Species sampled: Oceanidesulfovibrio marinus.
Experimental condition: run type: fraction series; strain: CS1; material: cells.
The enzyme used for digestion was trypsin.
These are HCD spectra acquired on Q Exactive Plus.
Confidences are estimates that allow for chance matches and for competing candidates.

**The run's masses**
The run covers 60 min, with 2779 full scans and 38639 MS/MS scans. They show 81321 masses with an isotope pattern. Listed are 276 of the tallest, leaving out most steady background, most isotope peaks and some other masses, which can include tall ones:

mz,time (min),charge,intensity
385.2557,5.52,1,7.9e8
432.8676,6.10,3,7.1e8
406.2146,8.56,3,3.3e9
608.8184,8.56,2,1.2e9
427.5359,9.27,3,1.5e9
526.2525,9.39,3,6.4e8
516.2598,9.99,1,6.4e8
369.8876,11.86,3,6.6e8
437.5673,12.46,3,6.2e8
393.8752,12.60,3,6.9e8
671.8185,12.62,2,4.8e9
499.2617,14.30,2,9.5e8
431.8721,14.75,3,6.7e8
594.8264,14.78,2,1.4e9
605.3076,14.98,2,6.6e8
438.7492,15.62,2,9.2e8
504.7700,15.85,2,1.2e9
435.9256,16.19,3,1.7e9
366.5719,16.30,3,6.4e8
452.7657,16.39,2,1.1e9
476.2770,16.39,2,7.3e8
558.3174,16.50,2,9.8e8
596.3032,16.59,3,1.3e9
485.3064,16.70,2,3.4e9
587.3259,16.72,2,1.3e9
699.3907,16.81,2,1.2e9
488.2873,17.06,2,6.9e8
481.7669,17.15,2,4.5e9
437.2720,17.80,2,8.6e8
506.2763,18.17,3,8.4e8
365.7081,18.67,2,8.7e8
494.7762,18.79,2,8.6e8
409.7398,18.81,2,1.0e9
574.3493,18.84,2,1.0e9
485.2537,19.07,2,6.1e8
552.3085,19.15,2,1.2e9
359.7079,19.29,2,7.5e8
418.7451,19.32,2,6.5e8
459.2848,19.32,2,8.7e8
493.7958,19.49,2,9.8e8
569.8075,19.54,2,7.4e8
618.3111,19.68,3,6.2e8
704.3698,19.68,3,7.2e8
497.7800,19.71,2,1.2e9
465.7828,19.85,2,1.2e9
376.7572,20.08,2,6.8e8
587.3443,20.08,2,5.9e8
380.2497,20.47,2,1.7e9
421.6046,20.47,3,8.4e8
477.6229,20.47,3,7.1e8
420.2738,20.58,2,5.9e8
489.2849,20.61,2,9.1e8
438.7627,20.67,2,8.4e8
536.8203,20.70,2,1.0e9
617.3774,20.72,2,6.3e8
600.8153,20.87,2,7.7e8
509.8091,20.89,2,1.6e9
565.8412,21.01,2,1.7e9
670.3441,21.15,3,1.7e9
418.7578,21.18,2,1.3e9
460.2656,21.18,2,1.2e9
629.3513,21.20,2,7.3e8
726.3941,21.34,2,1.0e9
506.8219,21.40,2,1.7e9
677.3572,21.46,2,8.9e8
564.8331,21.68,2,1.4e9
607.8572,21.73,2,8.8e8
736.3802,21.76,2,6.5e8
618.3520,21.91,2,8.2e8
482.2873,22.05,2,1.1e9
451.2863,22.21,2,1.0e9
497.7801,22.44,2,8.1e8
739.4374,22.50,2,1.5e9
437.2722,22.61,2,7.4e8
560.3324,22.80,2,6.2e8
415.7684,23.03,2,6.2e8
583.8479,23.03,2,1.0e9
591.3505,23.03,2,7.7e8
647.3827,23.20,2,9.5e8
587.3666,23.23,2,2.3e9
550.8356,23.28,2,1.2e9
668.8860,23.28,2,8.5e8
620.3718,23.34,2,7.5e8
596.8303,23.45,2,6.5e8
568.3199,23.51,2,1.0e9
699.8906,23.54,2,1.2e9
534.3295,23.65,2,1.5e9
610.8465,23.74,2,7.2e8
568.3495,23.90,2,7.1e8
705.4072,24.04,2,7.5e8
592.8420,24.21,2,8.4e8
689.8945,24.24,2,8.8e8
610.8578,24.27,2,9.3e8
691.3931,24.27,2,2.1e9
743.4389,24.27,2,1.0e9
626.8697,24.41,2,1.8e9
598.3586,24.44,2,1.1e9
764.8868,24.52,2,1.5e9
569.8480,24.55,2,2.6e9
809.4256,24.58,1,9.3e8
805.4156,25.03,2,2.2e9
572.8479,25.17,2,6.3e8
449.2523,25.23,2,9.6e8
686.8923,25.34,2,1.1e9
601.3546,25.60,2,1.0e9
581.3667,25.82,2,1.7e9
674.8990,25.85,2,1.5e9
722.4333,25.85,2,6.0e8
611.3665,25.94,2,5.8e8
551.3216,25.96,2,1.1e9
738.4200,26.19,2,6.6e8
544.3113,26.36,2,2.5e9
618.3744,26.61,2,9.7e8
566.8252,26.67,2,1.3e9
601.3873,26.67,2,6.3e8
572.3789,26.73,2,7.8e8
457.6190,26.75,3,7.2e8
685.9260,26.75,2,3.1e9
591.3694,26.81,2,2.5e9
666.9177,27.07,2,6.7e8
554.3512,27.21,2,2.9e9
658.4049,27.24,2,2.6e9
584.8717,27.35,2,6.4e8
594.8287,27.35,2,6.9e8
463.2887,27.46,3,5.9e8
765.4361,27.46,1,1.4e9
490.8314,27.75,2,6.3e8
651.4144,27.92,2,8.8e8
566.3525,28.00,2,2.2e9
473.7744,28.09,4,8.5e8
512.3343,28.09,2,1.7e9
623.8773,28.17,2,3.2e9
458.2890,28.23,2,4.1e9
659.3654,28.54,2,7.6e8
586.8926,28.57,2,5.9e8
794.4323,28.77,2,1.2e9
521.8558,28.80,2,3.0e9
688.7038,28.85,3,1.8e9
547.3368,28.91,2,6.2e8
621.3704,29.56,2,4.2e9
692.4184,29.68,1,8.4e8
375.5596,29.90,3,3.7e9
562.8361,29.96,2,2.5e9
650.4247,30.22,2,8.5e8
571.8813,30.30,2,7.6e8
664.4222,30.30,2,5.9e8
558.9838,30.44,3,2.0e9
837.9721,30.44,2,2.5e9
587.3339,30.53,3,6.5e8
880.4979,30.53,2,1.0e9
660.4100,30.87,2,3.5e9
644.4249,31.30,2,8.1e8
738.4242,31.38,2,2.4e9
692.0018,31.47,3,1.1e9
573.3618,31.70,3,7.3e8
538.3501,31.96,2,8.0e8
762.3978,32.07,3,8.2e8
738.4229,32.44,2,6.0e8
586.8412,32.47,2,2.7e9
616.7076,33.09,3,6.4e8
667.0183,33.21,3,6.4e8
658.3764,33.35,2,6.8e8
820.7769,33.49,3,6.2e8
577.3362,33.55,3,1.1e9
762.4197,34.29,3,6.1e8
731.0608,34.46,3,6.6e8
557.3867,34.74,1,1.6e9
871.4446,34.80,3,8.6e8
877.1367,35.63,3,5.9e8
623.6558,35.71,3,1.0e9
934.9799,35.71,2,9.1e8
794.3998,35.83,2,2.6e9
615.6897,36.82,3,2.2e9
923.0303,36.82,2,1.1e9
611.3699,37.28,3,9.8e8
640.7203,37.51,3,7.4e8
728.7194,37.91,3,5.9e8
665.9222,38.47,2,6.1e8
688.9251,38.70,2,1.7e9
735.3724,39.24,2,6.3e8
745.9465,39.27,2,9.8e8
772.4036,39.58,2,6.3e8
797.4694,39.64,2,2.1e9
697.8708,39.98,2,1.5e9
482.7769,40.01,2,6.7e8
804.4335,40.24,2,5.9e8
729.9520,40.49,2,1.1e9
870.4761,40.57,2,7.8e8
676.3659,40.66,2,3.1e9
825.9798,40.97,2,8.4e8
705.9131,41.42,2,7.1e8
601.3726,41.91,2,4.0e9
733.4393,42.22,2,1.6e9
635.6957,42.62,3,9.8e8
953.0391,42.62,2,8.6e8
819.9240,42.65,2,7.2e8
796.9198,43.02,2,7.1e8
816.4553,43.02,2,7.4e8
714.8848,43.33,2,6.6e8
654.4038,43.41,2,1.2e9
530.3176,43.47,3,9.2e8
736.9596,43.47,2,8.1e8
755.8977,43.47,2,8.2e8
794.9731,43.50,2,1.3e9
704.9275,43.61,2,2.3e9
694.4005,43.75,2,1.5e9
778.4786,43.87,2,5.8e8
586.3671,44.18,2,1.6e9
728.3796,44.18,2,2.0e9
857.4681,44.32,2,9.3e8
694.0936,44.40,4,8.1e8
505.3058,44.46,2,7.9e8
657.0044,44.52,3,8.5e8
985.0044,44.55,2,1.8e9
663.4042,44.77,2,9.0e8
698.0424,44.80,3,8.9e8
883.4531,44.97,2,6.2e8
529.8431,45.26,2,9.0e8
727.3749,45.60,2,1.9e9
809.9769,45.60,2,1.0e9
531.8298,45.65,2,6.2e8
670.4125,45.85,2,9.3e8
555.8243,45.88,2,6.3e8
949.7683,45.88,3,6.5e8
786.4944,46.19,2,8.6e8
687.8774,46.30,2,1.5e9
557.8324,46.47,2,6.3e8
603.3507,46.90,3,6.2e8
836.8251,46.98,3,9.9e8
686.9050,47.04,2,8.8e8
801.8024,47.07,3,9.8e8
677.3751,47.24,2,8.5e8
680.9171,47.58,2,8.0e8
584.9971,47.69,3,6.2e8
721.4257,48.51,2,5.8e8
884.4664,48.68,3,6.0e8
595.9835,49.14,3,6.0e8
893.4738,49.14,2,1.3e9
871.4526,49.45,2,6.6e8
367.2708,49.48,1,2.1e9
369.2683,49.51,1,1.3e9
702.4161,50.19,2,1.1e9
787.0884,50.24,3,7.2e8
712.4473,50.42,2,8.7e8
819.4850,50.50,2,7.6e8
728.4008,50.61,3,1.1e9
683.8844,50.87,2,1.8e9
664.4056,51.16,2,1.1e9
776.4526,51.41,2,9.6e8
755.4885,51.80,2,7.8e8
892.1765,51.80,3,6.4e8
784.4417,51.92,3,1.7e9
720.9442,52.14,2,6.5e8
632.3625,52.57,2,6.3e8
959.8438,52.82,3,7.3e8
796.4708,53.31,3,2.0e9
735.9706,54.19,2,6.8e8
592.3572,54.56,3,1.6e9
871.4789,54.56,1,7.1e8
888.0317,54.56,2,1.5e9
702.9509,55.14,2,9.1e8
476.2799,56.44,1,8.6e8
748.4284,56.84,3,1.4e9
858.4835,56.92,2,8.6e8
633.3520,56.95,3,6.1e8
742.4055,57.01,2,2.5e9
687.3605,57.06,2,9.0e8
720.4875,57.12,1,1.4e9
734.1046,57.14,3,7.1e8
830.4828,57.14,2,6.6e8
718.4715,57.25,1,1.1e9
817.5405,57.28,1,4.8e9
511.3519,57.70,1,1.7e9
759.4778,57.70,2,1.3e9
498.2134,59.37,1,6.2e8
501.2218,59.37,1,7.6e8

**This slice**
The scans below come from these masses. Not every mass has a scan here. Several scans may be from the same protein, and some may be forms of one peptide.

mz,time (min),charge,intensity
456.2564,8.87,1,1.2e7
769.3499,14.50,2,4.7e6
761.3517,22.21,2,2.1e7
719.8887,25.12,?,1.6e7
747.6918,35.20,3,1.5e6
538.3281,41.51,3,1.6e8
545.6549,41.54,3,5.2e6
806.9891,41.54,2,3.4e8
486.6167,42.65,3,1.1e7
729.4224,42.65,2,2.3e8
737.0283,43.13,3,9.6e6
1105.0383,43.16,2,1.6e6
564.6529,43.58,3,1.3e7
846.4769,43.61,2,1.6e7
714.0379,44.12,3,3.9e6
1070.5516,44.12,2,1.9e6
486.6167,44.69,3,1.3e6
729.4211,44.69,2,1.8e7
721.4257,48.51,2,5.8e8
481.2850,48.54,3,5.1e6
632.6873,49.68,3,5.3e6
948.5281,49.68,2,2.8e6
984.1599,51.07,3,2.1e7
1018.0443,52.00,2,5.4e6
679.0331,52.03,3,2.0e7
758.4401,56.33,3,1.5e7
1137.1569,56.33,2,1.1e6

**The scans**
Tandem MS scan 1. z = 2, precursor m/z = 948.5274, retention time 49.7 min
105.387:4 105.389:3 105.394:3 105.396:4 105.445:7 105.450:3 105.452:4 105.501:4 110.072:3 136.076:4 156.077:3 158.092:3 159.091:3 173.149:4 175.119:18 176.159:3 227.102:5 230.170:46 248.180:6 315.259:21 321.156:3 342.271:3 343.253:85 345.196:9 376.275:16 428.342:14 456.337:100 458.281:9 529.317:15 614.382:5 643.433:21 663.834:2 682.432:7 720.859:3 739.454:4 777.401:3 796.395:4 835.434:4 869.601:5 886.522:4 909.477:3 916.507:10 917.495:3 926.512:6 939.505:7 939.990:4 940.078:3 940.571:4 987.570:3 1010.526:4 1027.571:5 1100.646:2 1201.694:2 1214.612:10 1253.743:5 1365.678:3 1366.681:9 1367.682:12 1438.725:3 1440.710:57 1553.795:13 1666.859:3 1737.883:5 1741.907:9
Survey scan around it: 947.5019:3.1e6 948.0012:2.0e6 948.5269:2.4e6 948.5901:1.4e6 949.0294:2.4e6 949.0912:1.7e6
Peak labels: b2 at 456.337 | b1 at 343.253 | y12 at 1440.710 | cleaved tag at 230.170 | a1 at 315.259 | y1 at 175.119 | a2 at 428.342 | y13 at 1553.795 | y10 at 1214.612 | b4 at 682.432 | int PE at 227.102 | y8 at 1010.526 | b6 at 886.522 | y6 at 796.395 | b5 at 739.454 | Imm-Y at 136.076 | y7 at 909.477 | b7 at 987.570 | y1-NH3 at 158.092 | y13++ at 777.401 | y12++ at 720.859 | y2-NH3 at 321.156 | b8 at 1100.646 | b9 at 1201.694
Candidate: (tmt)-LLPEGFTLTTQQYR
Estimated confidence: 99%
Alternative assignments: none
From: Anaerobic ribonucleoside-triphosphate reductase activating protein (E8L03_16025, A0ABX6NJN9)
Likely co-fragmented peptide: (tmt)-RLDAINDLIPGLK(tmt)/2 at m/z 948.59, with y1 at 376.275 | b3 at 614.382 | y4 at 643.433 | y6 at 869.601 | b7 at 1027.571 | b9 at 1253.743

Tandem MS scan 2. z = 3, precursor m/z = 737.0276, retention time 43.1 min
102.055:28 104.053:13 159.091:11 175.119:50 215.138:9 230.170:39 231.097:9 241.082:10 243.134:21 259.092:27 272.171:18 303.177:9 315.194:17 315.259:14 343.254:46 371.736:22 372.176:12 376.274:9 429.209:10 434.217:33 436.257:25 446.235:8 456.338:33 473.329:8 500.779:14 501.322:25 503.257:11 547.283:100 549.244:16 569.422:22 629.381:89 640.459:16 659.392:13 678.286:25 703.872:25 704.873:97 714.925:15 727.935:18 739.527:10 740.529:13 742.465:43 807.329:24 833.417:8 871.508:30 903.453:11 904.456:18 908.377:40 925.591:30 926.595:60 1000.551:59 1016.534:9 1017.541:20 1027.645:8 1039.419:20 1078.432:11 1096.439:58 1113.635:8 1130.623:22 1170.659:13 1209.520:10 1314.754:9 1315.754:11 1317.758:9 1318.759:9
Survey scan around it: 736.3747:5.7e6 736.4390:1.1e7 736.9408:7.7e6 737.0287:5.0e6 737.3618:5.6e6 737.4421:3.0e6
Peak labels: b4 at 629.381 | b7 at 1000.551 | y9 at 1096.439 | y1 at 175.119 | b5 at 742.465 | y7 at 908.377 | cleaved tag at 230.170 | y3 at 434.217 | b6 at 871.508 | Imm-E at 102.055 | b3 at 501.322 | y5 at 678.286 | y6 at 807.329 | y8 at 1039.419 | y4 at 549.244 | b9 at 1170.659 | Imm-M at 104.053 | int LEE at 372.176 | y9-H2O at 1078.432 | y10 at 1209.520 | y2 at 303.177 | a3 at 473.329 | b8 at 1113.635
Candidate: (tmt)-GTLQLEELGMTEEDMQR
Estimated confidence: 99%
Alternative assignments: none
From: General secretion pathway protein GspE (DQK91_01705, A0A6P1ZLK9)
Likely co-fragmented peptide: (tmt)-LLIAVADTPSSR/2 at m/z 736.44, with y4 at 446.235 | b2 at 456.338 | y5 at 547.283 | b3 at 569.422 | b4 at 640.459 | b5 at 739.527 | y9 at 903.453 | b7 at 925.591 | y10 at 1016.534

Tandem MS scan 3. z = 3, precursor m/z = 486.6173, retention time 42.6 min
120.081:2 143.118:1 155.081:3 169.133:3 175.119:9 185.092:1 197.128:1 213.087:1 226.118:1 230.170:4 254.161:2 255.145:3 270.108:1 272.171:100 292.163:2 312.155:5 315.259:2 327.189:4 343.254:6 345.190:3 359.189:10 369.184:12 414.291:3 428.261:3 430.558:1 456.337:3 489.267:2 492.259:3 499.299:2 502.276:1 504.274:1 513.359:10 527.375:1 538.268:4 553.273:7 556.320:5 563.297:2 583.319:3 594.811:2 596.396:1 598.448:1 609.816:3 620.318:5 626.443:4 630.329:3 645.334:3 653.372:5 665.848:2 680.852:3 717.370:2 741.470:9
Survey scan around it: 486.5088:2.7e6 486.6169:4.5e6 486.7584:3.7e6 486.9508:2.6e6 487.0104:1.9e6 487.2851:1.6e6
Peak labels: b3 at 513.359 | y7++ at 359.189 | b5 at 741.470 | y1 at 175.119 | b1 at 343.254 | y6 at 620.318 | y6-CH4SO at 556.320 | y7-CH4SO at 653.372 | b4 at 626.443 | y7-CH4SO++ at 327.189 | cleaved tag at 230.170 | y4 at 492.259 | y4-CH4SO at 428.261 | b2 at 456.337 | y7 at 717.370 | a1 at 315.259 | y5-CH4SO at 499.299 | y5 at 563.297 | int PGA at 226.118 | a4 at 598.448 | int DPG at 270.108
Candidate: (tmt)-IIGIDPGAGLM(ox)R
Estimated confidence: 99%
Alternative assignments: none
From: Glycine betaine ABC transporter substrate-binding protein (E8L03_01720, A0ABX6NBV0)

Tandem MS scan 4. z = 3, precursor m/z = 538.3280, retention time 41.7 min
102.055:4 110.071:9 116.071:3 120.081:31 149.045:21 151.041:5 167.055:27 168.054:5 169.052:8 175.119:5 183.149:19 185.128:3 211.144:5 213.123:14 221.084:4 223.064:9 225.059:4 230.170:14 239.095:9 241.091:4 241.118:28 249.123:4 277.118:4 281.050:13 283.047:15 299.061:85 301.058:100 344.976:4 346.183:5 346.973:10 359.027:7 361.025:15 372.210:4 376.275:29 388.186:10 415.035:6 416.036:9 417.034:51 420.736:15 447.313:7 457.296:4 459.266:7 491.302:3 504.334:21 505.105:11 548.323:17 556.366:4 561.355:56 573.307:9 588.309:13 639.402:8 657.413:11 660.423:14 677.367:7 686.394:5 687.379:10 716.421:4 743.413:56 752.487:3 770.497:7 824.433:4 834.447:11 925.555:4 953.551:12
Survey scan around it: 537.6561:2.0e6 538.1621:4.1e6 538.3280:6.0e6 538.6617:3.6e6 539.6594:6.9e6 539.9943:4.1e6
Peak labels: y4 at 561.355 | b5 at 743.413 | y1 at 376.275 | y3 at 504.334 | cleaved tag at 230.170 | y5 at 660.423 | b7 at 953.551 | b3 at 573.307 | y2 at 447.313 | b4 at 686.394 | Imm-E at 102.055 | a7 at 925.555
Candidate: (tmt)-VEDLGPIVGGAK(tmt)
Estimated confidence: 99%
Alternative assignments: none
From: Glycine betaine ABC transporter substrate-binding protein (E8L03_01720, A0ABX6NBV0)

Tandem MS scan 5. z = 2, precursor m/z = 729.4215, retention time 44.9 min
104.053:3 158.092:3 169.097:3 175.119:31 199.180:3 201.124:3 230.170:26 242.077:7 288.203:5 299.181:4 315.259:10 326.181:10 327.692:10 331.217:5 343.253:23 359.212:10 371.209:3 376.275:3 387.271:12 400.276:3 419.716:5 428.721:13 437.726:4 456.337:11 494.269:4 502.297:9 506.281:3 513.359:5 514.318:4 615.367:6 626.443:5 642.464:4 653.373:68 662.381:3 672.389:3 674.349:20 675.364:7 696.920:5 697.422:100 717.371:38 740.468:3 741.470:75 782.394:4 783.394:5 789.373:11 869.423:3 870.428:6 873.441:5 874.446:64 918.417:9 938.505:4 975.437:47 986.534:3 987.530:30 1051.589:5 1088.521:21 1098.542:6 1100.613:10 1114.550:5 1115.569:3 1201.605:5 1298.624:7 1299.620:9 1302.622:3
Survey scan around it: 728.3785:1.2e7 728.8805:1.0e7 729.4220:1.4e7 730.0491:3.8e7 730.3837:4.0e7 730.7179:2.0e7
Same neutral mass as scan 3, in a different charge state, but 2 min later. Shared peaks include that scan's b1, b2, b3, b4, b5, y1 and y7.
Peak labels: prec-CH4SO++ at 697.422 | b5 at 741.470 | y7-CH4SO at 653.373 | y7 at 717.371 | y1 at 175.119 | cleaved tag at 230.170 | b1 at 343.253 | b2 at 456.337 | a1 at 315.259 | b4 at 626.443 | y11-CH4SO at 1051.589 | b3 at 513.359 | y10-CH4SO at 938.505 | y1-NH3 at 158.092 | Imm-M at 104.053
Candidate: (tmt)-IIGIDPGAGLM(ox)R
Estimated confidence: 98%
Alternative assignments: none
From: Glycine betaine ABC transporter substrate-binding protein (E8L03_01720, A0ABX6NBV0)
Likely co-fragmented peptide: (tmt)-GLGGTGSDIILGEDGDDVLR/3 at m/z 730.05, with y2 at 288.203 | y3 at 387.271 | b2 at 400.276 | y4 at 502.297 | b4 at 514.318 | b5 at 615.367 | b6 at 672.389 | y6 at 674.349 | y7 at 789.373 | b8 at 874.446 | y8 at 918.417 | y9 at 975.437 | b9 at 987.530 | y10 at 1088.521 | b10 at 1100.613 | y11 at 1201.605

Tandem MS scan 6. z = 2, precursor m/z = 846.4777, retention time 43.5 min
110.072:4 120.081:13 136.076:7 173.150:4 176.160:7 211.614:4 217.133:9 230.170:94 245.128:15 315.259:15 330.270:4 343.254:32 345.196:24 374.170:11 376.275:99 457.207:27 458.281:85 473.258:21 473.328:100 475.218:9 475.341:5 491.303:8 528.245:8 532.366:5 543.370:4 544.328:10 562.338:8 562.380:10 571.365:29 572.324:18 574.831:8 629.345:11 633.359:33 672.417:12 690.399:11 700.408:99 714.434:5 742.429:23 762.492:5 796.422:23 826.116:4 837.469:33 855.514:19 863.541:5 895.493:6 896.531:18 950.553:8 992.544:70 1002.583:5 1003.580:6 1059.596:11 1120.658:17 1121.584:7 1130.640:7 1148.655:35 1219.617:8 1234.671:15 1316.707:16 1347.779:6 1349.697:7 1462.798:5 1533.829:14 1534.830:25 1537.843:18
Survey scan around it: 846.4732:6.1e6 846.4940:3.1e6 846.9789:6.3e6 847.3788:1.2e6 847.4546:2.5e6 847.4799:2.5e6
Peak labels: y2 at 473.328 | b4 at 700.408 | y1 at 376.275 | cleaved tag at 230.170 | b2 at 458.281 | y6 at 992.544 | prec-H2O++ at 837.469 | y3 at 633.359 | b1 at 343.254 | b3 at 571.365 | y4 at 796.422 | b6 at 896.531 | a1 at 315.259 | y8 at 1234.671 | a4 at 672.417 | b7 at 1059.596 | b8 at 1219.617 | y9 at 1349.697 | y7 at 1121.584 | Imm-Y at 136.076 | y5 at 895.493 | a3 at 543.370
Candidate: (tmt)-LDLEPVYC(cam)PK(tmt)
Estimated confidence: 99%
Alternative assignments: none
From: General secretion pathway protein GspE (DQK91_01705, A0A6P1ZLK9)

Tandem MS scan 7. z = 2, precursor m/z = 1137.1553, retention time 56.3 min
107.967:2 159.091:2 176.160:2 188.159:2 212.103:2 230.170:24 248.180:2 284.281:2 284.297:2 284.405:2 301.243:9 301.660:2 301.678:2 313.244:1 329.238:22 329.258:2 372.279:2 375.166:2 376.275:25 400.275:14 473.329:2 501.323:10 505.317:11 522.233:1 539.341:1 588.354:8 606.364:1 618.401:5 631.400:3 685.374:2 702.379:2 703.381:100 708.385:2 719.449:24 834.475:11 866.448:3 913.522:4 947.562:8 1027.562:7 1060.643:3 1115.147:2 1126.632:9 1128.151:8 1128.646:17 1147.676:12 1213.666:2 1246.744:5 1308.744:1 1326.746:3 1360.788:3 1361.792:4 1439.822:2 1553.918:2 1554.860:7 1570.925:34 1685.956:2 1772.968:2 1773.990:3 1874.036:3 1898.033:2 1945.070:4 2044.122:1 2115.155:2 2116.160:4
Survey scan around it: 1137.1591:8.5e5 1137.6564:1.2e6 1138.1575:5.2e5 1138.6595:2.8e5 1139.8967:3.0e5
Peak labels: b5 at 703.381 | y12 at 1570.925 | y1 at 376.275 | y4 at 719.449 | cleaved tag at 230.170 | b1 at 329.238 | prec-NH3++ at 1128.646 | b2 at 400.275 | y8 at 1147.676 | y2 at 505.317 | y5 at 834.475 | b3 at 501.323 | a1 at 301.243 | b9 at 1126.632 | y6 at 947.562 | b4 at 588.354 | prec-H2O++ at 1128.151 | b13 at 1554.860 | b8 at 1027.562 | y3 at 618.401 | y9 at 1246.744 | b7 at 913.522 | y16 at 1945.070 | y10 13C at 1361.792 | y10 at 1360.788 | y7 at 1060.643 | y15 at 1874.036 | b11 at 1326.746 | b5-H2O at 685.374 | b16 at 1898.033 | y13 at 1685.956 | a2 at 372.279 | y14 at 1772.968 | b12 at 1439.822 | b10 at 1213.666 | a3 at 473.329 | b11-H2O at 1308.744
Candidate: (tmt)-VATSDPLNVSLLDTLEK(tmt)
Estimated confidence: 99%
Alternative assignments: none
From: General secretion pathway protein GspE (DQK91_01705, A0A6P1ZLK9)

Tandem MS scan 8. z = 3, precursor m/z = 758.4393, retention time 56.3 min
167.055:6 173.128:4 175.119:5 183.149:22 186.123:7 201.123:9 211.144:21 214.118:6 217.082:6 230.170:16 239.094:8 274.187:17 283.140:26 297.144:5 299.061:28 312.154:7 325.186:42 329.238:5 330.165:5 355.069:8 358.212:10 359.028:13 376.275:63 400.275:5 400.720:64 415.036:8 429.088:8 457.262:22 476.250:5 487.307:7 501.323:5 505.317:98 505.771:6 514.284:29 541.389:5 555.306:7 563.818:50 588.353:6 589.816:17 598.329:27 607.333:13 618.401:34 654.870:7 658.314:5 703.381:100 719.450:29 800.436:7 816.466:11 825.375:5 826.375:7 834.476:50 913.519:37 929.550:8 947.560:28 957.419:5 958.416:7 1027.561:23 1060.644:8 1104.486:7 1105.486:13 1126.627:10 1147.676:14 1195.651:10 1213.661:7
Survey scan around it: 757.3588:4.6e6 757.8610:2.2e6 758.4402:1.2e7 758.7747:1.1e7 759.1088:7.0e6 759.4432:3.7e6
Same neutral mass as scan 7, in a different charge state and at about the same time. Shared peaks include that scan's y1, y2, y3, y4, y5, y6, y7 and y8.
Peak labels: b5 at 703.381 | y2 at 505.317 | y1 at 376.275 | y5 at 834.476 | int PLN at 325.186 | b7 at 913.519 | y3 at 618.401 | y4 at 719.450 | y6 at 947.560 | b8 at 1027.561 | int PL-CO at 183.149 | int PL at 211.144 | cleaved tag at 230.170 | y8 at 1147.676 | y5-H2O at 816.466 | b10-H2O at 1195.651 | b9 at 1126.627 | int SL at 201.123 | y7 at 1060.644 | y6-H2O at 929.550 | int NV-CO at 186.123 | y2-H2O at 487.307 | b6 at 800.436 | int LDT-H2O at 312.154 | b10 at 1213.661 | int NV at 214.118 | b4 at 588.353 | int DT at 217.082 | int LDT at 330.165 | b3 at 501.323 | b1 at 329.238 | b2 at 400.275 | int SL-CO at 173.128
Candidate: (tmt)-VATSDPLNVSLLDTLEK(tmt)
Estimated confidence: 99%
Alternative assignments: none
From: General secretion pathway protein GspE (DQK91_01705, A0A6P1ZLK9)

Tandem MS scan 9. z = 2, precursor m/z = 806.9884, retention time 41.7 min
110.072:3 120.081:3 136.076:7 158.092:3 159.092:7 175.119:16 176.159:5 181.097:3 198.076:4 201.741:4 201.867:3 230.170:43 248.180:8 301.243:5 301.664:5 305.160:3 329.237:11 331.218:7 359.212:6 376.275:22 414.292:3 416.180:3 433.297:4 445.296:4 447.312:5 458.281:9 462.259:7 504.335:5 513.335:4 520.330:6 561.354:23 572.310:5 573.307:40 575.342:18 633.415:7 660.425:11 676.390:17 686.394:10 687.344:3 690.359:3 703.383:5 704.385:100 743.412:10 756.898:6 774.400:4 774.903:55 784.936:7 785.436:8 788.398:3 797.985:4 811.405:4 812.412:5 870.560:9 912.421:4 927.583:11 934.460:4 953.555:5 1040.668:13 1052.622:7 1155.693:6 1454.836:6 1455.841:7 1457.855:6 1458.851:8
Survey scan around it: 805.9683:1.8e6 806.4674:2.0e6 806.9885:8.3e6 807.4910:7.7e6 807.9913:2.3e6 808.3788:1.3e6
The same neutral mass as scan 4, in a different charge state and at about the same time. Shared peaks include that scan's b4, b5, b7, y1, y2, y3, y4 and y5.
Peak labels: cleaved tag at 230.170 | b3 at 573.307 | y4 at 561.354 | y1 at 376.275 | y9 at 1040.668 | y5 at 660.425 | y8 at 927.583 | b1 at 329.237 | b4 at 686.394 | b5 at 743.412 | y7 at 870.560 | b2 at 458.281 | b8 at 1052.622 | y10 at 1155.693 | y3 at 504.335 | a1 at 301.243 | y2 at 447.312 | b7 at 953.555 | prec-H2O++ at 797.985
Candidate: (tmt)-VEDLGPIVGGAK(tmt)
Estimated confidence: 99%
Alternative assignments: none
From: Glycine betaine ABC transporter substrate-binding protein (E8L03_01720, A0ABX6NBV0)

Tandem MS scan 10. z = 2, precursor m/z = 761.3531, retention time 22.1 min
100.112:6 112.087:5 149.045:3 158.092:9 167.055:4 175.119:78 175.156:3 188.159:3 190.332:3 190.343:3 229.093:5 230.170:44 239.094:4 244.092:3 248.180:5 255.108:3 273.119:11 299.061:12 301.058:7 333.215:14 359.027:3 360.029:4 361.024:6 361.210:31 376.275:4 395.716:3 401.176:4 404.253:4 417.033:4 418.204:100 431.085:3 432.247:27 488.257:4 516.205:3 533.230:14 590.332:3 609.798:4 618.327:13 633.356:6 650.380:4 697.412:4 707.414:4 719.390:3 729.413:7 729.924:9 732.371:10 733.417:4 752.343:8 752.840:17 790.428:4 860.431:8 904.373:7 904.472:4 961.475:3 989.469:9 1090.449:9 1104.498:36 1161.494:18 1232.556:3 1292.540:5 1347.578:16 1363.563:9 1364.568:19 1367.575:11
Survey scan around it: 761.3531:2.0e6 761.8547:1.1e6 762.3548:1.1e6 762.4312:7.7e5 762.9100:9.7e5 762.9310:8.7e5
Peak labels: y4 at 418.204 | y1 at 175.119 | cleaved tag at 230.170 | b7 at 1104.498 | b1 at 361.210 | b2 at 432.247 | y10 at 1161.494 | prec-NH3++ at 752.840 | b10 at 1347.578 | a1 at 333.215 | y5 at 533.230 | b3 at 618.327 | y2-NH3 at 273.119 | b4 at 732.371 | b6 at 989.469 | y9 at 1090.449 | y1-NH3 at 158.092 | prec-H2O++ at 752.343 | b5 at 860.431 | y8 at 904.373 | Imm-R-NH3 at 112.087 | y4-NH3 at 401.176 | a2 at 404.253 | int DGA at 244.092 | y5-NH3 at 516.205 | a3 at 590.332 | b9 at 1232.556 | a6 at 961.475
Candidate: (tmt)-MAWNQEDGADR
Estimated confidence: 99%
Alternative assignments: none
From: Glycine betaine ABC transporter substrate-binding protein (E8L03_01720, A0ABX6NBV0)

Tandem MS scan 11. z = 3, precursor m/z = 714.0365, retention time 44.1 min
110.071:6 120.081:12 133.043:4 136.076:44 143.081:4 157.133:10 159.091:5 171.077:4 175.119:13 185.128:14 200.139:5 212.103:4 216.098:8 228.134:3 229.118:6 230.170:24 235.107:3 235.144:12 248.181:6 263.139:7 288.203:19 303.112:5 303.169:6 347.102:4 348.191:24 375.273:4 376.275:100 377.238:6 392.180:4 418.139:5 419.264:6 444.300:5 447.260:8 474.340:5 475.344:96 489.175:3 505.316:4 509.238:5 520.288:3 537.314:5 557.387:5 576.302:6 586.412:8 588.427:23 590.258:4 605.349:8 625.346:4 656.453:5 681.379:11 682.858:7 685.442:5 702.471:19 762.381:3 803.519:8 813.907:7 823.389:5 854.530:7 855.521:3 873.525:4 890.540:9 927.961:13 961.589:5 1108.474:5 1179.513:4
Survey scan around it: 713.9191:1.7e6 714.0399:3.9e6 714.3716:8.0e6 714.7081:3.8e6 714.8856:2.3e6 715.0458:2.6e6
Peak labels: y1 at 376.275 | y2 at 475.344 | Imm-Y at 136.076 | b3 at 348.191 | cleaved tag at 230.170 | y3 at 588.427 | y4 at 702.471 | b2 at 185.128 | int YV-CO at 235.144 | a2 at 157.133 | int TN at 216.098 | y5 at 803.519 | b4 at 447.260 | int YV at 263.139 | int VE at 229.118 | a4 at 419.264 | b5 at 576.302 | int NL-CO at 200.139 | Imm-W at 159.091 | int DC(cam)AA at 418.139 | y4-NH3 at 685.442 | b9 at 1108.474 | y7 at 961.589 | int C(cam)AA at 303.112 | int YVE at 392.180 | int DC(cam)A at 347.102 | b10 at 1179.513 | int AA at 143.081 | y6-NH3 at 873.525 | Imm-C(cam) at 133.043 | int NL at 228.134 | int AY at 235.107 | b6 at 762.381
Candidate: LAYVEWDC(cam)AAASTNLVK(tmt)
Estimated confidence: 99%
Alternative assignments: none
From: Glycine betaine ABC transporter substrate-binding protein (E8L03_01720, A0ABX6NBV0)

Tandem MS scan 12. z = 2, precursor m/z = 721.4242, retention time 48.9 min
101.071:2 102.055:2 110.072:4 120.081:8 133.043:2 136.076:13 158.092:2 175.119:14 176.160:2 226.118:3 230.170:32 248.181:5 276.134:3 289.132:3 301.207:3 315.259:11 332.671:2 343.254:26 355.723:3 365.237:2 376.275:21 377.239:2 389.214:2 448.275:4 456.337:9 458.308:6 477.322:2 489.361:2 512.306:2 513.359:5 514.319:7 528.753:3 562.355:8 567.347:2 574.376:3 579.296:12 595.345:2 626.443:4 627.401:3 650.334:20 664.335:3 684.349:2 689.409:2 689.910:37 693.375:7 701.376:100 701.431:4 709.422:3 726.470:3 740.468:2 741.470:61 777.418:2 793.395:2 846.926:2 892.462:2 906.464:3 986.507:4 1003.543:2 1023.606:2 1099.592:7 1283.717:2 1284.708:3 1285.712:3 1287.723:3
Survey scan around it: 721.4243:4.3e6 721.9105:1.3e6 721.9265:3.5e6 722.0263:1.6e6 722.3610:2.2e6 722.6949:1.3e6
Compared with scan 5, the neutral mass is about 15.99 Da lighter. Shared peaks include scan 5's b1, b2, b3, b4, b5 and y1. Shifted by that mass: scan 5's y7 to 701.376.
Peak labels: y7 at 701.376 | b5 at 741.470 | cleaved tag at 230.170 | b1 at 343.254 | y1 at 175.119 | a1 at 315.259 | b2 at 456.337 | y11 at 1099.592 | b3 at 513.359 | y10 at 986.507 | b4 at 626.443 | y2-NH3 at 289.132 | int PGA at 226.118 | y7-NH3 at 684.349 | b9 at 1023.606 | y1-NH3 at 158.092
Candidate: (tmt)-IIGIDPGAGLMR
Estimated confidence: 99%
Alternative assignments: none
From: Glycine betaine ABC transporter substrate-binding protein (E8L03_01720, A0ABX6NBV0)
Likely co-fragmented peptide: (tmt)-VMGM(ox)LESC(cam)SSQFWK(tmt)/3 at m/z 722.03, with y1 at 376.275 | y2 at 562.355 | b4 at 664.335 | y3 at 709.422 | b5 at 777.418 | b6 at 906.464

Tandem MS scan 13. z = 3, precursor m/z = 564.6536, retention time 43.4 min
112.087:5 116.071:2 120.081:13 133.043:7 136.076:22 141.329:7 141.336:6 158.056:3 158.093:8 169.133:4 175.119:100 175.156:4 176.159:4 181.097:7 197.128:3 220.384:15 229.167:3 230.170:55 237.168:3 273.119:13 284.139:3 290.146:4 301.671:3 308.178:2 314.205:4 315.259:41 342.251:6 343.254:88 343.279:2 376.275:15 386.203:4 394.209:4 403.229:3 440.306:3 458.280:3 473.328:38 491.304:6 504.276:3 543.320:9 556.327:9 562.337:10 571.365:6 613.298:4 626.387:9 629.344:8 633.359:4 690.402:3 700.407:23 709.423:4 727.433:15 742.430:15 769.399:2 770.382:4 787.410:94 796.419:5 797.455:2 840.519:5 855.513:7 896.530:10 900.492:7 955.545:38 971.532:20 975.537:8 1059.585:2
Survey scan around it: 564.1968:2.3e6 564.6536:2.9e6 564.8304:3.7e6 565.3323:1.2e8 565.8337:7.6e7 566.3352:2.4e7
Same neutral mass as scan 6, in a different charge state and at about the same time. Recurring here: scan 6's b3, b4, b6, b7, y1, y2, y3 and y4.
Peak labels: b1 at 343.254 | cleaved tag at 230.170 | a1 at 315.259 | y2 at 473.328 | b4 at 700.407 | Imm-Y at 136.076 | y1 at 376.275 | b6 at 896.530 | Imm-C(cam) at 133.043 | b3 at 571.365 | y4 at 796.419 | y3 at 633.359 | y2++ at 237.168 | b2 at 458.280 | b7 at 1059.585 | b5 at 797.455
Candidate: (tmt)-LDLEPVYC(cam)PK(tmt)
Estimated confidence: 99%
Alternative assignments: none
From: General secretion pathway protein GspE (DQK91_01705, A0A6P1ZLK9)
Likely co-fragmented peptide: (tmt)-LPWTLDR/2 at m/z 565.33, with y1 at 175.119 | y2 at 290.146 | y3 at 403.229 | b2 at 440.306 | y4 at 504.276 | b3 at 626.387 | b4 at 727.433 | y6 at 787.410 | b5 at 840.519 | b6 at 955.545

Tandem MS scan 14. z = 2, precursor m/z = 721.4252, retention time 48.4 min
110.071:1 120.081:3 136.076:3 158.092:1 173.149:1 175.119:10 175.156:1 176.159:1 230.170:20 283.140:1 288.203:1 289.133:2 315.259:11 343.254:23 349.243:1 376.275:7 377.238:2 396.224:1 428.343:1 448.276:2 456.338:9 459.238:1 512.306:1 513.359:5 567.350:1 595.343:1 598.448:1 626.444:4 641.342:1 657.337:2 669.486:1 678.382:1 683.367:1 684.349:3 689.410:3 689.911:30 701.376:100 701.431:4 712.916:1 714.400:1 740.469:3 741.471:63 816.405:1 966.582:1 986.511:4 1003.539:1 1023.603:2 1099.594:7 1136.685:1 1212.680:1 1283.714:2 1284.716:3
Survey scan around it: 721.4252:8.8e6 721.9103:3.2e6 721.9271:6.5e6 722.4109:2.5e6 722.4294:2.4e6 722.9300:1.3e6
Same precursor as scan 12. The peaks in common include scan 12's b3, b4, b5, b9, y1, y7, y10 and y11.
Peak labels: y7 at 701.376 | b5 at 741.471 | b1 at 343.254 | cleaved tag at 230.170 | a1 at 315.259 | y1 at 175.119 | b2 at 456.338 | y11 at 1099.594 | b3 at 513.359 | y10 at 986.511 | b4 at 626.444 | y7-NH3 at 684.349 | y2-NH3 at 289.133 | b9 at 1023.603 | int PGAGL at 396.224 | a4 at 598.448 | y8 at 816.405 | y1-NH3 at 158.092 | int PGAG at 283.140 | b10 at 1136.685 | prec-NH3++ at 712.916 | b8 at 966.582 | y4-NH3 at 459.238 | a2 at 428.343
Candidate: (tmt)-IIGIDPGAGLMR
Estimated confidence: 99%
Alternative assignments: none
From: Glycine betaine ABC transporter substrate-binding protein (E8L03_01720, A0ABX6NBV0)

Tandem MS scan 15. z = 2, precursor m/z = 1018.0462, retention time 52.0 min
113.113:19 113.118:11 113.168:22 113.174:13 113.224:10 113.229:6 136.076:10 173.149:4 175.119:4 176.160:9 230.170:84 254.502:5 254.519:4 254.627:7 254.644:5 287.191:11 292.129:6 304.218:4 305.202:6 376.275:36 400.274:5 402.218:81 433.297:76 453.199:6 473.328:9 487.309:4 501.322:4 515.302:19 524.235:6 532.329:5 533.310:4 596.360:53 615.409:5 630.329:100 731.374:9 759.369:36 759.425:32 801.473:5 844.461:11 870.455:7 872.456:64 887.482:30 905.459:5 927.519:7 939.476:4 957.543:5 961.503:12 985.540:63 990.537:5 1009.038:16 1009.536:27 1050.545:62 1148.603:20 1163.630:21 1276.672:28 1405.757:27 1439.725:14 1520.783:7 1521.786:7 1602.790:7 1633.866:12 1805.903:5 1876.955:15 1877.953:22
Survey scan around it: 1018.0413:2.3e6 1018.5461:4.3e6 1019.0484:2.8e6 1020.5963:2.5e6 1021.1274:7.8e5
Peak labels: b4 at 630.329 | cleaved tag at 230.170 | b2 at 402.218 | y2 at 433.297 | b6 at 872.456 | b7 at 985.540 | y6 at 1050.545 | y3 at 596.360 | b5 at 759.369 | y1 at 376.275 | y4 at 759.425 | y5 at 887.482 | b9 at 1276.672 | y9 at 1405.757 | prec-NH3++ at 1009.536 | y7 at 1163.630 | b8 at 1148.603 | b3 at 515.302 | prec-H2O++ at 1009.038 | b10 at 1439.725 | y11 at 1633.866 | b1 at 287.191 | a6 at 844.461 | Imm-Y at 136.076 | a5 at 731.374 | y10 13C at 1521.786 | b11 at 1602.790 | y10 at 1520.783 | y5-NH3 at 870.455 | int YQ at 292.129 | a7 at 957.543 | a3 at 487.309
Candidate: (tmt)-GDLDELIYQYYGK(tmt)
Estimated confidence: 99%
Alternative assignments: none
From: General secretion pathway protein GspE (DQK91_01705, A0A6P1ZLK9)

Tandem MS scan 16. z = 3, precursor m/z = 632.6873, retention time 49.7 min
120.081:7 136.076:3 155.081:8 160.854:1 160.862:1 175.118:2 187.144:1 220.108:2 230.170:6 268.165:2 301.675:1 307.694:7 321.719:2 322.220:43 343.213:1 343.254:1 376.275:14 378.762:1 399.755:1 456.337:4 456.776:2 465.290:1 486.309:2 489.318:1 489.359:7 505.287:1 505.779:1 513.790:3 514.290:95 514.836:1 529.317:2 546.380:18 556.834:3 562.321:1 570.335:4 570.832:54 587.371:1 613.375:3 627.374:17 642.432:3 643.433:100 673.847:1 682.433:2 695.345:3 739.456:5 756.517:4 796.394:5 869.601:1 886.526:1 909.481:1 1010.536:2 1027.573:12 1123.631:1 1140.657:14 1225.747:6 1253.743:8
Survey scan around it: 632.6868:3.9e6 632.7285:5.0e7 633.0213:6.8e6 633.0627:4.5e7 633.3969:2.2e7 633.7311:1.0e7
Same neutral mass as scan 1, at another charge and at about the same time. Recurring here: that scan's b1, b2, b4, b5, b6, y1, y6 and y7.
Peak labels: Imm-F at 120.081 | cleaved tag at 230.170 | b5 at 739.456 | y6 at 796.394 | b2 at 456.337 | y5 at 695.345 | Imm-Y at 136.076 | y1 at 175.118 | b4 at 682.433 | b6 at 886.526 | y7 at 909.481 | b1 at 343.254
Candidate: (tmt)-LLPEGFTLTTQQYR
Estimated confidence: 90%
Alternative assignments: none
From: Anaerobic ribonucleoside-triphosphate reductase activating protein (E8L03_16025, A0ABX6NJN9)
Likely co-fragmented peptide: (tmt)-RLDAINDLIPGLK(tmt)/3 at m/z 632.73, with y1 at 376.275 | y2 at 489.359 | y3 at 546.380 | y4 at 643.433 | y5 at 756.517 | y6 at 869.601 | b7 at 1027.573 | b8 at 1140.657 | b9 at 1253.743

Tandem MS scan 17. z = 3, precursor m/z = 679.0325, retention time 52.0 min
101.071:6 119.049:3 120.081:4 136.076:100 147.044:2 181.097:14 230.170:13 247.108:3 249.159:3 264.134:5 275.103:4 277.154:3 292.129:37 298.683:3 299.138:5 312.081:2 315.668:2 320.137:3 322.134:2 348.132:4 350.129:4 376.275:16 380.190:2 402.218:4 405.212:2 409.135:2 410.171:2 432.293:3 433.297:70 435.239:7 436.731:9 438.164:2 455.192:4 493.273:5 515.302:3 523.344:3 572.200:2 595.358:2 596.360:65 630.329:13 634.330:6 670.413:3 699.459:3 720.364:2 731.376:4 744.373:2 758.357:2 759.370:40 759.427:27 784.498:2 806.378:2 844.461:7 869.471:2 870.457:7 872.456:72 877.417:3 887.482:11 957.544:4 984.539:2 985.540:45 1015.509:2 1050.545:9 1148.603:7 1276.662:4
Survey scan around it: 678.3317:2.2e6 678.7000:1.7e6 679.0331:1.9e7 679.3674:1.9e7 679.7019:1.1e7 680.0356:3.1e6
The same neutral mass as scan 15, at another charge and at about the same time. Recurring here: that scan's b8, b9, y1, y2, y3, y4, y5 and y6.
Peak labels: Imm-Y at 136.076 | b6 at 872.456 | y2 at 433.297 | y3 at 596.360 | b7 at 985.540 | b5 at 759.370 | int YQ at 292.129 | y4 at 759.427 | y1 at 376.275 | b4 at 630.329 | cleaved tag at 230.170 | y5 at 887.482 | y6 at 1050.545 | y5-NH3 at 870.457 | b8 at 1148.603 | a6 at 844.461 | Imm-Q at 101.071 | int YQ-CO at 264.134 | a7 at 957.544 | int YQY at 455.192 | b9 at 1276.662 | b2 at 402.218 | a5 at 731.376 | int IY at 277.154 | int IY-CO at 249.159 | b3 at 515.302 | y3++ at 298.683 | int IYQ at 405.212
Candidate: (tmt)-GDLDELIYQYYGK(tmt)
Estimated confidence: 99%
Alternative assignments: none
From: General secretion pathway protein GspE (DQK91_01705, A0A6P1ZLK9)

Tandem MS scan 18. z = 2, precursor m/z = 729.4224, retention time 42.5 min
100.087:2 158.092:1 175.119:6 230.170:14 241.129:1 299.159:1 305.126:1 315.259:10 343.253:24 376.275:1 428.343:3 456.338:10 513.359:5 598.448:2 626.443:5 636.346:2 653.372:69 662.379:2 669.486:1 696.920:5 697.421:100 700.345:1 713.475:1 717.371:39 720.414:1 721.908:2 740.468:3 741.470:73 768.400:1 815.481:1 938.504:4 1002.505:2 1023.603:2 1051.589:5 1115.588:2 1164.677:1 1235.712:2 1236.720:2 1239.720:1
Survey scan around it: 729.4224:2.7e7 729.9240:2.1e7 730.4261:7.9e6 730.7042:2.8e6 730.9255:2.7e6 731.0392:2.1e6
Same neutral mass as scan 3, in a different charge state and at about the same time. Shared peaks include scan 3's b1, b2, b3, b4, b5, y1 and y7.
Peak labels: prec-CH4SO++ at 697.421 | b5 at 741.470 | y7-CH4SO at 653.372 | y7 at 717.371 | b1 at 343.253 | cleaved tag at 230.170 | a1 at 315.259 | b2 at 456.338 | y1 at 175.119 | b3 at 513.359 | y11-CH4SO at 1051.589 | b4 at 626.443 | y10-CH4SO at 938.504 | a2 at 428.343 | a4 at 598.448 | y10 at 1002.505 | b9 at 1023.603 | y11 at 1115.588 | y2-NH3 at 305.126 | a5 at 713.475 | y8-CH4SO at 768.400 | y7-NH3 at 700.345 | prec-H2O++ at 720.414 | y1-NH3 at 158.092
Candidate: (tmt)-IIGIDPGAGLM(ox)R
Estimated confidence: 99%
Alternative assignments: none
From: Glycine betaine ABC transporter substrate-binding protein (E8L03_01720, A0ABX6NBV0)

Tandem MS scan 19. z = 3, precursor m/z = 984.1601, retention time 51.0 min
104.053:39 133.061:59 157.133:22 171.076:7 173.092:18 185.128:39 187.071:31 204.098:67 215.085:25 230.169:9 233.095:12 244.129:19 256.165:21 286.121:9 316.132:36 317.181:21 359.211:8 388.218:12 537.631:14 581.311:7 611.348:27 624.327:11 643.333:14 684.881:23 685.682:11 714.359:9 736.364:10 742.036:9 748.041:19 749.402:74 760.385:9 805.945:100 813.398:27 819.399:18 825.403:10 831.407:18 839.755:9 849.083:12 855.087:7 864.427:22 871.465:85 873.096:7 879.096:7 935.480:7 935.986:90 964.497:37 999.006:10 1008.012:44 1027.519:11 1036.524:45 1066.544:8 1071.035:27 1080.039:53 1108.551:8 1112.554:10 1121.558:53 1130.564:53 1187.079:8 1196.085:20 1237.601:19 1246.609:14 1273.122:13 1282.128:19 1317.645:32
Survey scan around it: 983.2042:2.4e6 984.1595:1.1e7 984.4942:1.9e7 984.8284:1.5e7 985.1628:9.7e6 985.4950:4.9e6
Peak labels: b9++ at 805.945 | b11++ at 935.986 | b10++ at 871.465 | b4 at 749.402 | y2 at 204.098 | y1 at 133.061 | b16++ at 1130.564 | b15++ at 1080.039 | b16-H2O++ at 1121.558 | b14++ at 1036.524 | b13++ at 1008.012 | Imm-M at 104.053 | int AL at 185.128 | b12++ at 964.497 | b20++ at 1317.645 | y2-NH3 at 187.071 | b15-H2O++ at 1071.035 | b6++ at 611.348 | int TM-H2O at 215.085 | b7++ at 684.881 | b5 at 864.427 | int AL-CO at 157.133 | y3 at 317.181 | int AAL at 256.165 | b17++ at 1196.085 | b18-H2O++ at 1237.601 | int TAA at 244.129 | b19++ at 1282.128 | int TA at 173.092 | b18++ at 1246.609 | b19-H2O++ at 1273.122 | int TM at 233.095 | y4 at 388.218 | b14-H2O++ at 1027.519 | b13-H2O++ at 999.006 | cleaved tag at 230.169 | b17-H2O++ at 1187.079 | b1 at 359.211
Candidate: (tmt)-EYNLDK(tmt)FELMEGSGSTMTAALAN
Estimated confidence: 99%
Alternative assignments: none
From: Glycine betaine ABC transporter substrate-binding protein (E8L03_01720, A0ABX6NBV0)

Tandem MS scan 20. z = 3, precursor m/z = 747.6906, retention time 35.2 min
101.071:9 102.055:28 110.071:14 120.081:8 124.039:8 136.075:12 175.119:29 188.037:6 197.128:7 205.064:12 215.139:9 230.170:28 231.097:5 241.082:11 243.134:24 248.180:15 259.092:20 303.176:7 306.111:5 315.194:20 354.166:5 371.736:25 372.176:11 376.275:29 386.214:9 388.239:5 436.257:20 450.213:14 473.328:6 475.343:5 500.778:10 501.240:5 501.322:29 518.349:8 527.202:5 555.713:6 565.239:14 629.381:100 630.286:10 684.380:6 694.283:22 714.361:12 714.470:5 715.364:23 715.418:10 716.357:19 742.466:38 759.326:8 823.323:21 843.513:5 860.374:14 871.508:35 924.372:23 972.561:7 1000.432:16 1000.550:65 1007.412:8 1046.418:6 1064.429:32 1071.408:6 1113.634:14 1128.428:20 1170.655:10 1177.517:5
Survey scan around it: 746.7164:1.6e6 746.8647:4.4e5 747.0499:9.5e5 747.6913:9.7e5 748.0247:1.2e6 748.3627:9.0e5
Relative to scan 2, this peptide measures about 31.99 Da heavier. Recurring here: that scan's b4, b5, b6, b7, b8, b9, y1 and y2. Shifted by that mass: scan 2's y8 to 1071.408, y9 to 1128.428.
Peak labels: b4 at 629.381 | b7 at 1000.550 | b5 at 742.466 | b6 at 871.508 | y9-CH4SO at 1064.429 | y1 at 175.119 | b3 at 501.322 | Imm-E at 102.055 | cleaved tag at 230.170 | int LE at 243.134 | y7 at 924.372 | y5 at 694.283 | y6 at 823.323 | int EE at 259.092 | y9 at 1128.428 | y7-CH4SO at 860.374 | b8 at 1113.634 | y4 at 565.239 | y3 at 450.213 | int GM(ox) at 205.064 | int LEE at 372.176 | int EE-H2O at 241.082 | b9 at 1170.655 | y5-CH4SO at 630.286 | Imm-Q at 101.071 | y3-CH4SO at 386.214 | int TL at 215.139 | y6-CH4SO at 759.326 | y8-CH4SO at 1007.412 | y2 at 303.176 | int TL-H2O at 197.128 | a7 at 972.561 | a3 at 473.328 | y8 at 1071.408 | y9-H2O++ at 555.713 | y4-CH4SO at 501.240 | y8-H2O++ at 527.202 | a6 at 843.513 | b2 at 388.239 | int TE at 231.097 | int GM(ox)T at 306.111 | a5 at 714.470 | y10-CH4SO at 1177.517 | int LEE-H2O at 354.166
Candidate: (tmt)-GTLQLEELGM(ox)TEEDM(ox)QR
Estimated confidence: 99%
Alternative assignments: none
From: General secretion pathway protein GspE (DQK91_01705, A0A6P1ZLK9)

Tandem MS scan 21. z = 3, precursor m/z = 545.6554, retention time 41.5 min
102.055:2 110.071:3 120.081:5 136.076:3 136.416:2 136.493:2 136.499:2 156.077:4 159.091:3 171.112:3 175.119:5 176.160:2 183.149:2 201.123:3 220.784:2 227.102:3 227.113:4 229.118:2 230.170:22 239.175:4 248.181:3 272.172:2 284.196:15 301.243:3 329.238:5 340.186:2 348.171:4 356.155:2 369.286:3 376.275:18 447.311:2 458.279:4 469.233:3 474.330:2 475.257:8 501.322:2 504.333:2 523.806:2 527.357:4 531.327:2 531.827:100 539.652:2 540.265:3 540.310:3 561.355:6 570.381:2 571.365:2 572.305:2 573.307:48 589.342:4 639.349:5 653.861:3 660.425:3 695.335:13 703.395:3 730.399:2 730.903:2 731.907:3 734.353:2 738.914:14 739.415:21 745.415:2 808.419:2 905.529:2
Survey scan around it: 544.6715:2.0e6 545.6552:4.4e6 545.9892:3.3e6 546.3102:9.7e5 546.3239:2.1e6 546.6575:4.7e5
Peak labels: -
Candidate: no peptide assigned

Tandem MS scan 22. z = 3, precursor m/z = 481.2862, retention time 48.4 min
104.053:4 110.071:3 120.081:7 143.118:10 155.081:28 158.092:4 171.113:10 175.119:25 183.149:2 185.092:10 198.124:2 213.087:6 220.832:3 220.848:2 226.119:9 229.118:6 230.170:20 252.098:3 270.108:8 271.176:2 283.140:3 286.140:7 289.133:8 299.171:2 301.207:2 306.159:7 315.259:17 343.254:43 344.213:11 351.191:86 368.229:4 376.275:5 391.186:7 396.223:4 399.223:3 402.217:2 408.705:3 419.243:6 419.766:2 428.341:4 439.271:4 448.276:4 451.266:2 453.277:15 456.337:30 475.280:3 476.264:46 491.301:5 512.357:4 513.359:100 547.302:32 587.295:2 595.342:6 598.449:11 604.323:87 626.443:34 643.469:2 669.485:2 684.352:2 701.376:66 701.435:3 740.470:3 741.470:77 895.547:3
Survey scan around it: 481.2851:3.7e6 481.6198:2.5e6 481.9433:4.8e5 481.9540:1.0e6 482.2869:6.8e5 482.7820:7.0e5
The same neutral mass as scan 14, at another charge and at about the same time. The peaks in common include that scan's b1, b2, b3, b4, b5, y1 and y7.
Peak labels: b3 at 513.359 | y6 at 604.323 | y7++ at 351.191 | b5 at 741.470 | y7 at 701.376 | y4 at 476.264 | b1 at 343.254 | b4 at 626.443 | y5 at 547.302 | b2 at 456.337 | int PG at 155.081 | y1 at 175.119 | cleaved tag at 230.170 | a1 at 315.259 | a4 at 598.449 | int DP-CO at 185.092 | int IG-CO at 143.118 | int IG at 171.113 | int PGA at 226.119 | y2-NH3 at 289.133 | int DPG at 270.108 | int GID at 286.140 | y2 at 306.159 | int ID at 229.118 | y3 at 419.243 | int DP at 213.087 | y1-NH3 at 158.092 | a2 at 428.341 | Imm-M at 104.053 | int PGAGL at 396.223 | y8++ at 408.705 | b7 at 895.547 | int IGID at 399.223 | prec-H2O+++ at 475.280 | int PGAG at 283.140 | int GAGL at 299.171 | y6-NH3 at 587.295 | y7-NH3 at 684.352 | y3-NH3 at 402.217
Candidate: (tmt)-IIGIDPGAGLMR
Estimated confidence: 99%
Alternative assignments: none
From: Glycine betaine ABC transporter substrate-binding protein (E8L03_01720, A0ABX6NBV0)

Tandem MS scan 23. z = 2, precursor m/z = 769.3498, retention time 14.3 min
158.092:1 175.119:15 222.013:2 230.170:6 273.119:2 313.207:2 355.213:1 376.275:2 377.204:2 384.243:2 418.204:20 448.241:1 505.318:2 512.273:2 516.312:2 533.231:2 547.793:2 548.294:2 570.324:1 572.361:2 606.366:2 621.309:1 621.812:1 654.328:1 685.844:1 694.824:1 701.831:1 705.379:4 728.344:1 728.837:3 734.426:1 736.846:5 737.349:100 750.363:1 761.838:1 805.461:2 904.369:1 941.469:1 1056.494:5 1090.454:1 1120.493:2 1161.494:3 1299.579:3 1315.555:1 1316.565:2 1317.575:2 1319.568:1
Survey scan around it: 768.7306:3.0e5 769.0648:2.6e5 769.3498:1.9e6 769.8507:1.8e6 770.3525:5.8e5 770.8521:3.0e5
Compared with scan 10, this peptide measures about 15.99 Da heavier. Shared peaks include scan 10's y1, y4, y5, y8, y9 and y10. Moved by the same mass: that scan's b1 to 377.204, b2 to 448.241, b7 to 1120.493.
Peak labels: prec-CH4SO++ at 737.349 | y4 at 418.204 | y1 at 175.119 | cleaved tag at 230.170 | b7-CH4SO at 1056.494 | b10-CH4SO at 1299.579 | y10 at 1161.494 | y5 at 533.231 | b1 at 377.204 | b7 at 1120.493 | b2-CH4SO at 384.243 | y2-NH3 at 273.119 | b6-CH4SO at 941.469 | b3-CH4SO at 570.324 | y8 at 904.369 | b2 at 448.241 | y9 at 1090.454 | y1-NH3 at 158.092
Candidate: (tmt)-M(ox)AWNQEDGADR
Estimated confidence: 99%
Alternative assignments: none
From: Glycine betaine ABC transporter substrate-binding protein (E8L03_01720, A0ABX6NBV0)

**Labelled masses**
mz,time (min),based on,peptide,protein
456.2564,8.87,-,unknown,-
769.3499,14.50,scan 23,(tmt)-M(ox)AWNQEDGADR,Glycine betaine ABC transporter substrate-binding protein (A0ABX6NBV0)
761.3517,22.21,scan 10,(tmt)-MAWNQEDGADR,Glycine betaine ABC transporter substrate-binding protein (A0ABX6NBV0)
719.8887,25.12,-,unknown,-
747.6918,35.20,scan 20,(tmt)-GTLQLEELGM(ox)TEEDM(ox)QR,General secretion pathway protein GspE (A0A6P1ZLK9)
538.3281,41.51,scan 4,(tmt)-VEDLGPIVGGAK(tmt),Glycine betaine ABC transporter substrate-binding protein (A0ABX6NBV0)
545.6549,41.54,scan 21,unknown,-
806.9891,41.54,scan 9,(tmt)-VEDLGPIVGGAK(tmt),Glycine betaine ABC transporter substrate-binding protein (A0ABX6NBV0)
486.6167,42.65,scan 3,(tmt)-IIGIDPGAGLM(ox)R,Glycine betaine ABC transporter substrate-binding protein (A0ABX6NBV0)
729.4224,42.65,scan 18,(tmt)-IIGIDPGAGLM(ox)R,Glycine betaine ABC transporter substrate-binding protein (A0ABX6NBV0)
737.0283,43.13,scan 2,(tmt)-GTLQLEELGMTEEDMQR,General secretion pathway protein GspE (A0A6P1ZLK9)
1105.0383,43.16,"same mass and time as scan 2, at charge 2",(tmt)-GTLQLEELGMTEEDMQR,General secretion pathway protein GspE (A0A6P1ZLK9)
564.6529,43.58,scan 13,(tmt)-LDLEPVYC(cam)PK(tmt),General secretion pathway protein GspE (A0A6P1ZLK9)
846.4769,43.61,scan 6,(tmt)-LDLEPVYC(cam)PK(tmt),General secretion pathway protein GspE (A0A6P1ZLK9)
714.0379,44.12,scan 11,LAYVEWDC(cam)AAASTNLVK(tmt),Glycine betaine ABC transporter substrate-binding protein (A0ABX6NBV0)
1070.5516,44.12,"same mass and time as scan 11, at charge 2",LAYVEWDC(cam)AAASTNLVK(tmt),Glycine betaine ABC transporter substrate-binding protein (A0ABX6NBV0)
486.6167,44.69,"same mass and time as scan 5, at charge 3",(tmt)-IIGIDPGAGLM(ox)R,Glycine betaine ABC transporter substrate-binding protein (A0ABX6NBV0)
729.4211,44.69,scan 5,(tmt)-IIGIDPGAGLM(ox)R,Glycine betaine ABC transporter substrate-binding protein (A0ABX6NBV0)
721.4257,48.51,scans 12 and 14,(tmt)-IIGIDPGAGLMR,Glycine betaine ABC transporter substrate-binding protein (A0ABX6NBV0)
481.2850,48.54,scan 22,(tmt)-IIGIDPGAGLMR,Glycine betaine ABC transporter substrate-binding protein (A0ABX6NBV0)
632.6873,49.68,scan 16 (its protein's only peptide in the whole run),(tmt)-LLPEGFTLTTQQYR,Anaerobic ribonucleoside-triphosphate reductase activating protein (A0ABX6NJN9) (rests on one peptide)
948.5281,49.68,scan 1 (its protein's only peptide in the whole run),(tmt)-LLPEGFTLTTQQYR,Anaerobic ribonucleoside-triphosphate reductase activating protein (A0ABX6NJN9) (rests on one peptide)
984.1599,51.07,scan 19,(tmt)-EYNLDK(tmt)FELMEGSGSTMTAALAN,Glycine betaine ABC transporter substrate-binding protein (A0ABX6NBV0)
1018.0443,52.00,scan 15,(tmt)-GDLDELIYQYYGK(tmt),General secretion pathway protein GspE (A0A6P1ZLK9)
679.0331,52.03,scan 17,(tmt)-GDLDELIYQYYGK(tmt),General secretion pathway protein GspE (A0A6P1ZLK9)
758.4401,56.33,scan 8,(tmt)-VATSDPLNVSLLDTLEK(tmt),General secretion pathway protein GspE (A0A6P1ZLK9)
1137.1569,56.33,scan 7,(tmt)-VATSDPLNVSLLDTLEK(tmt),General secretion pathway protein GspE (A0A6P1ZLK9)

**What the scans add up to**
- Scans 2, 6, 7, 8, 13, 15, 17 and 20: 4 peptides of General secretion pathway protein GspE (DQK91_01705, A0A6P1ZLK9). These scans cover residues 97-113, 117-139 and 285-301 of its 555 residues.
- Scans 3, 4, 5, 9, 10, 11, 12, 14, 18, 19, 22 and 23: 5 peptides of Glycine betaine ABC transporter substrate-binding protein (E8L03_01720, A0ABX6NBV0). These scans cover residues 31-47, 100-111, 139-150, 158-180 and 254-264 of its 286 residues.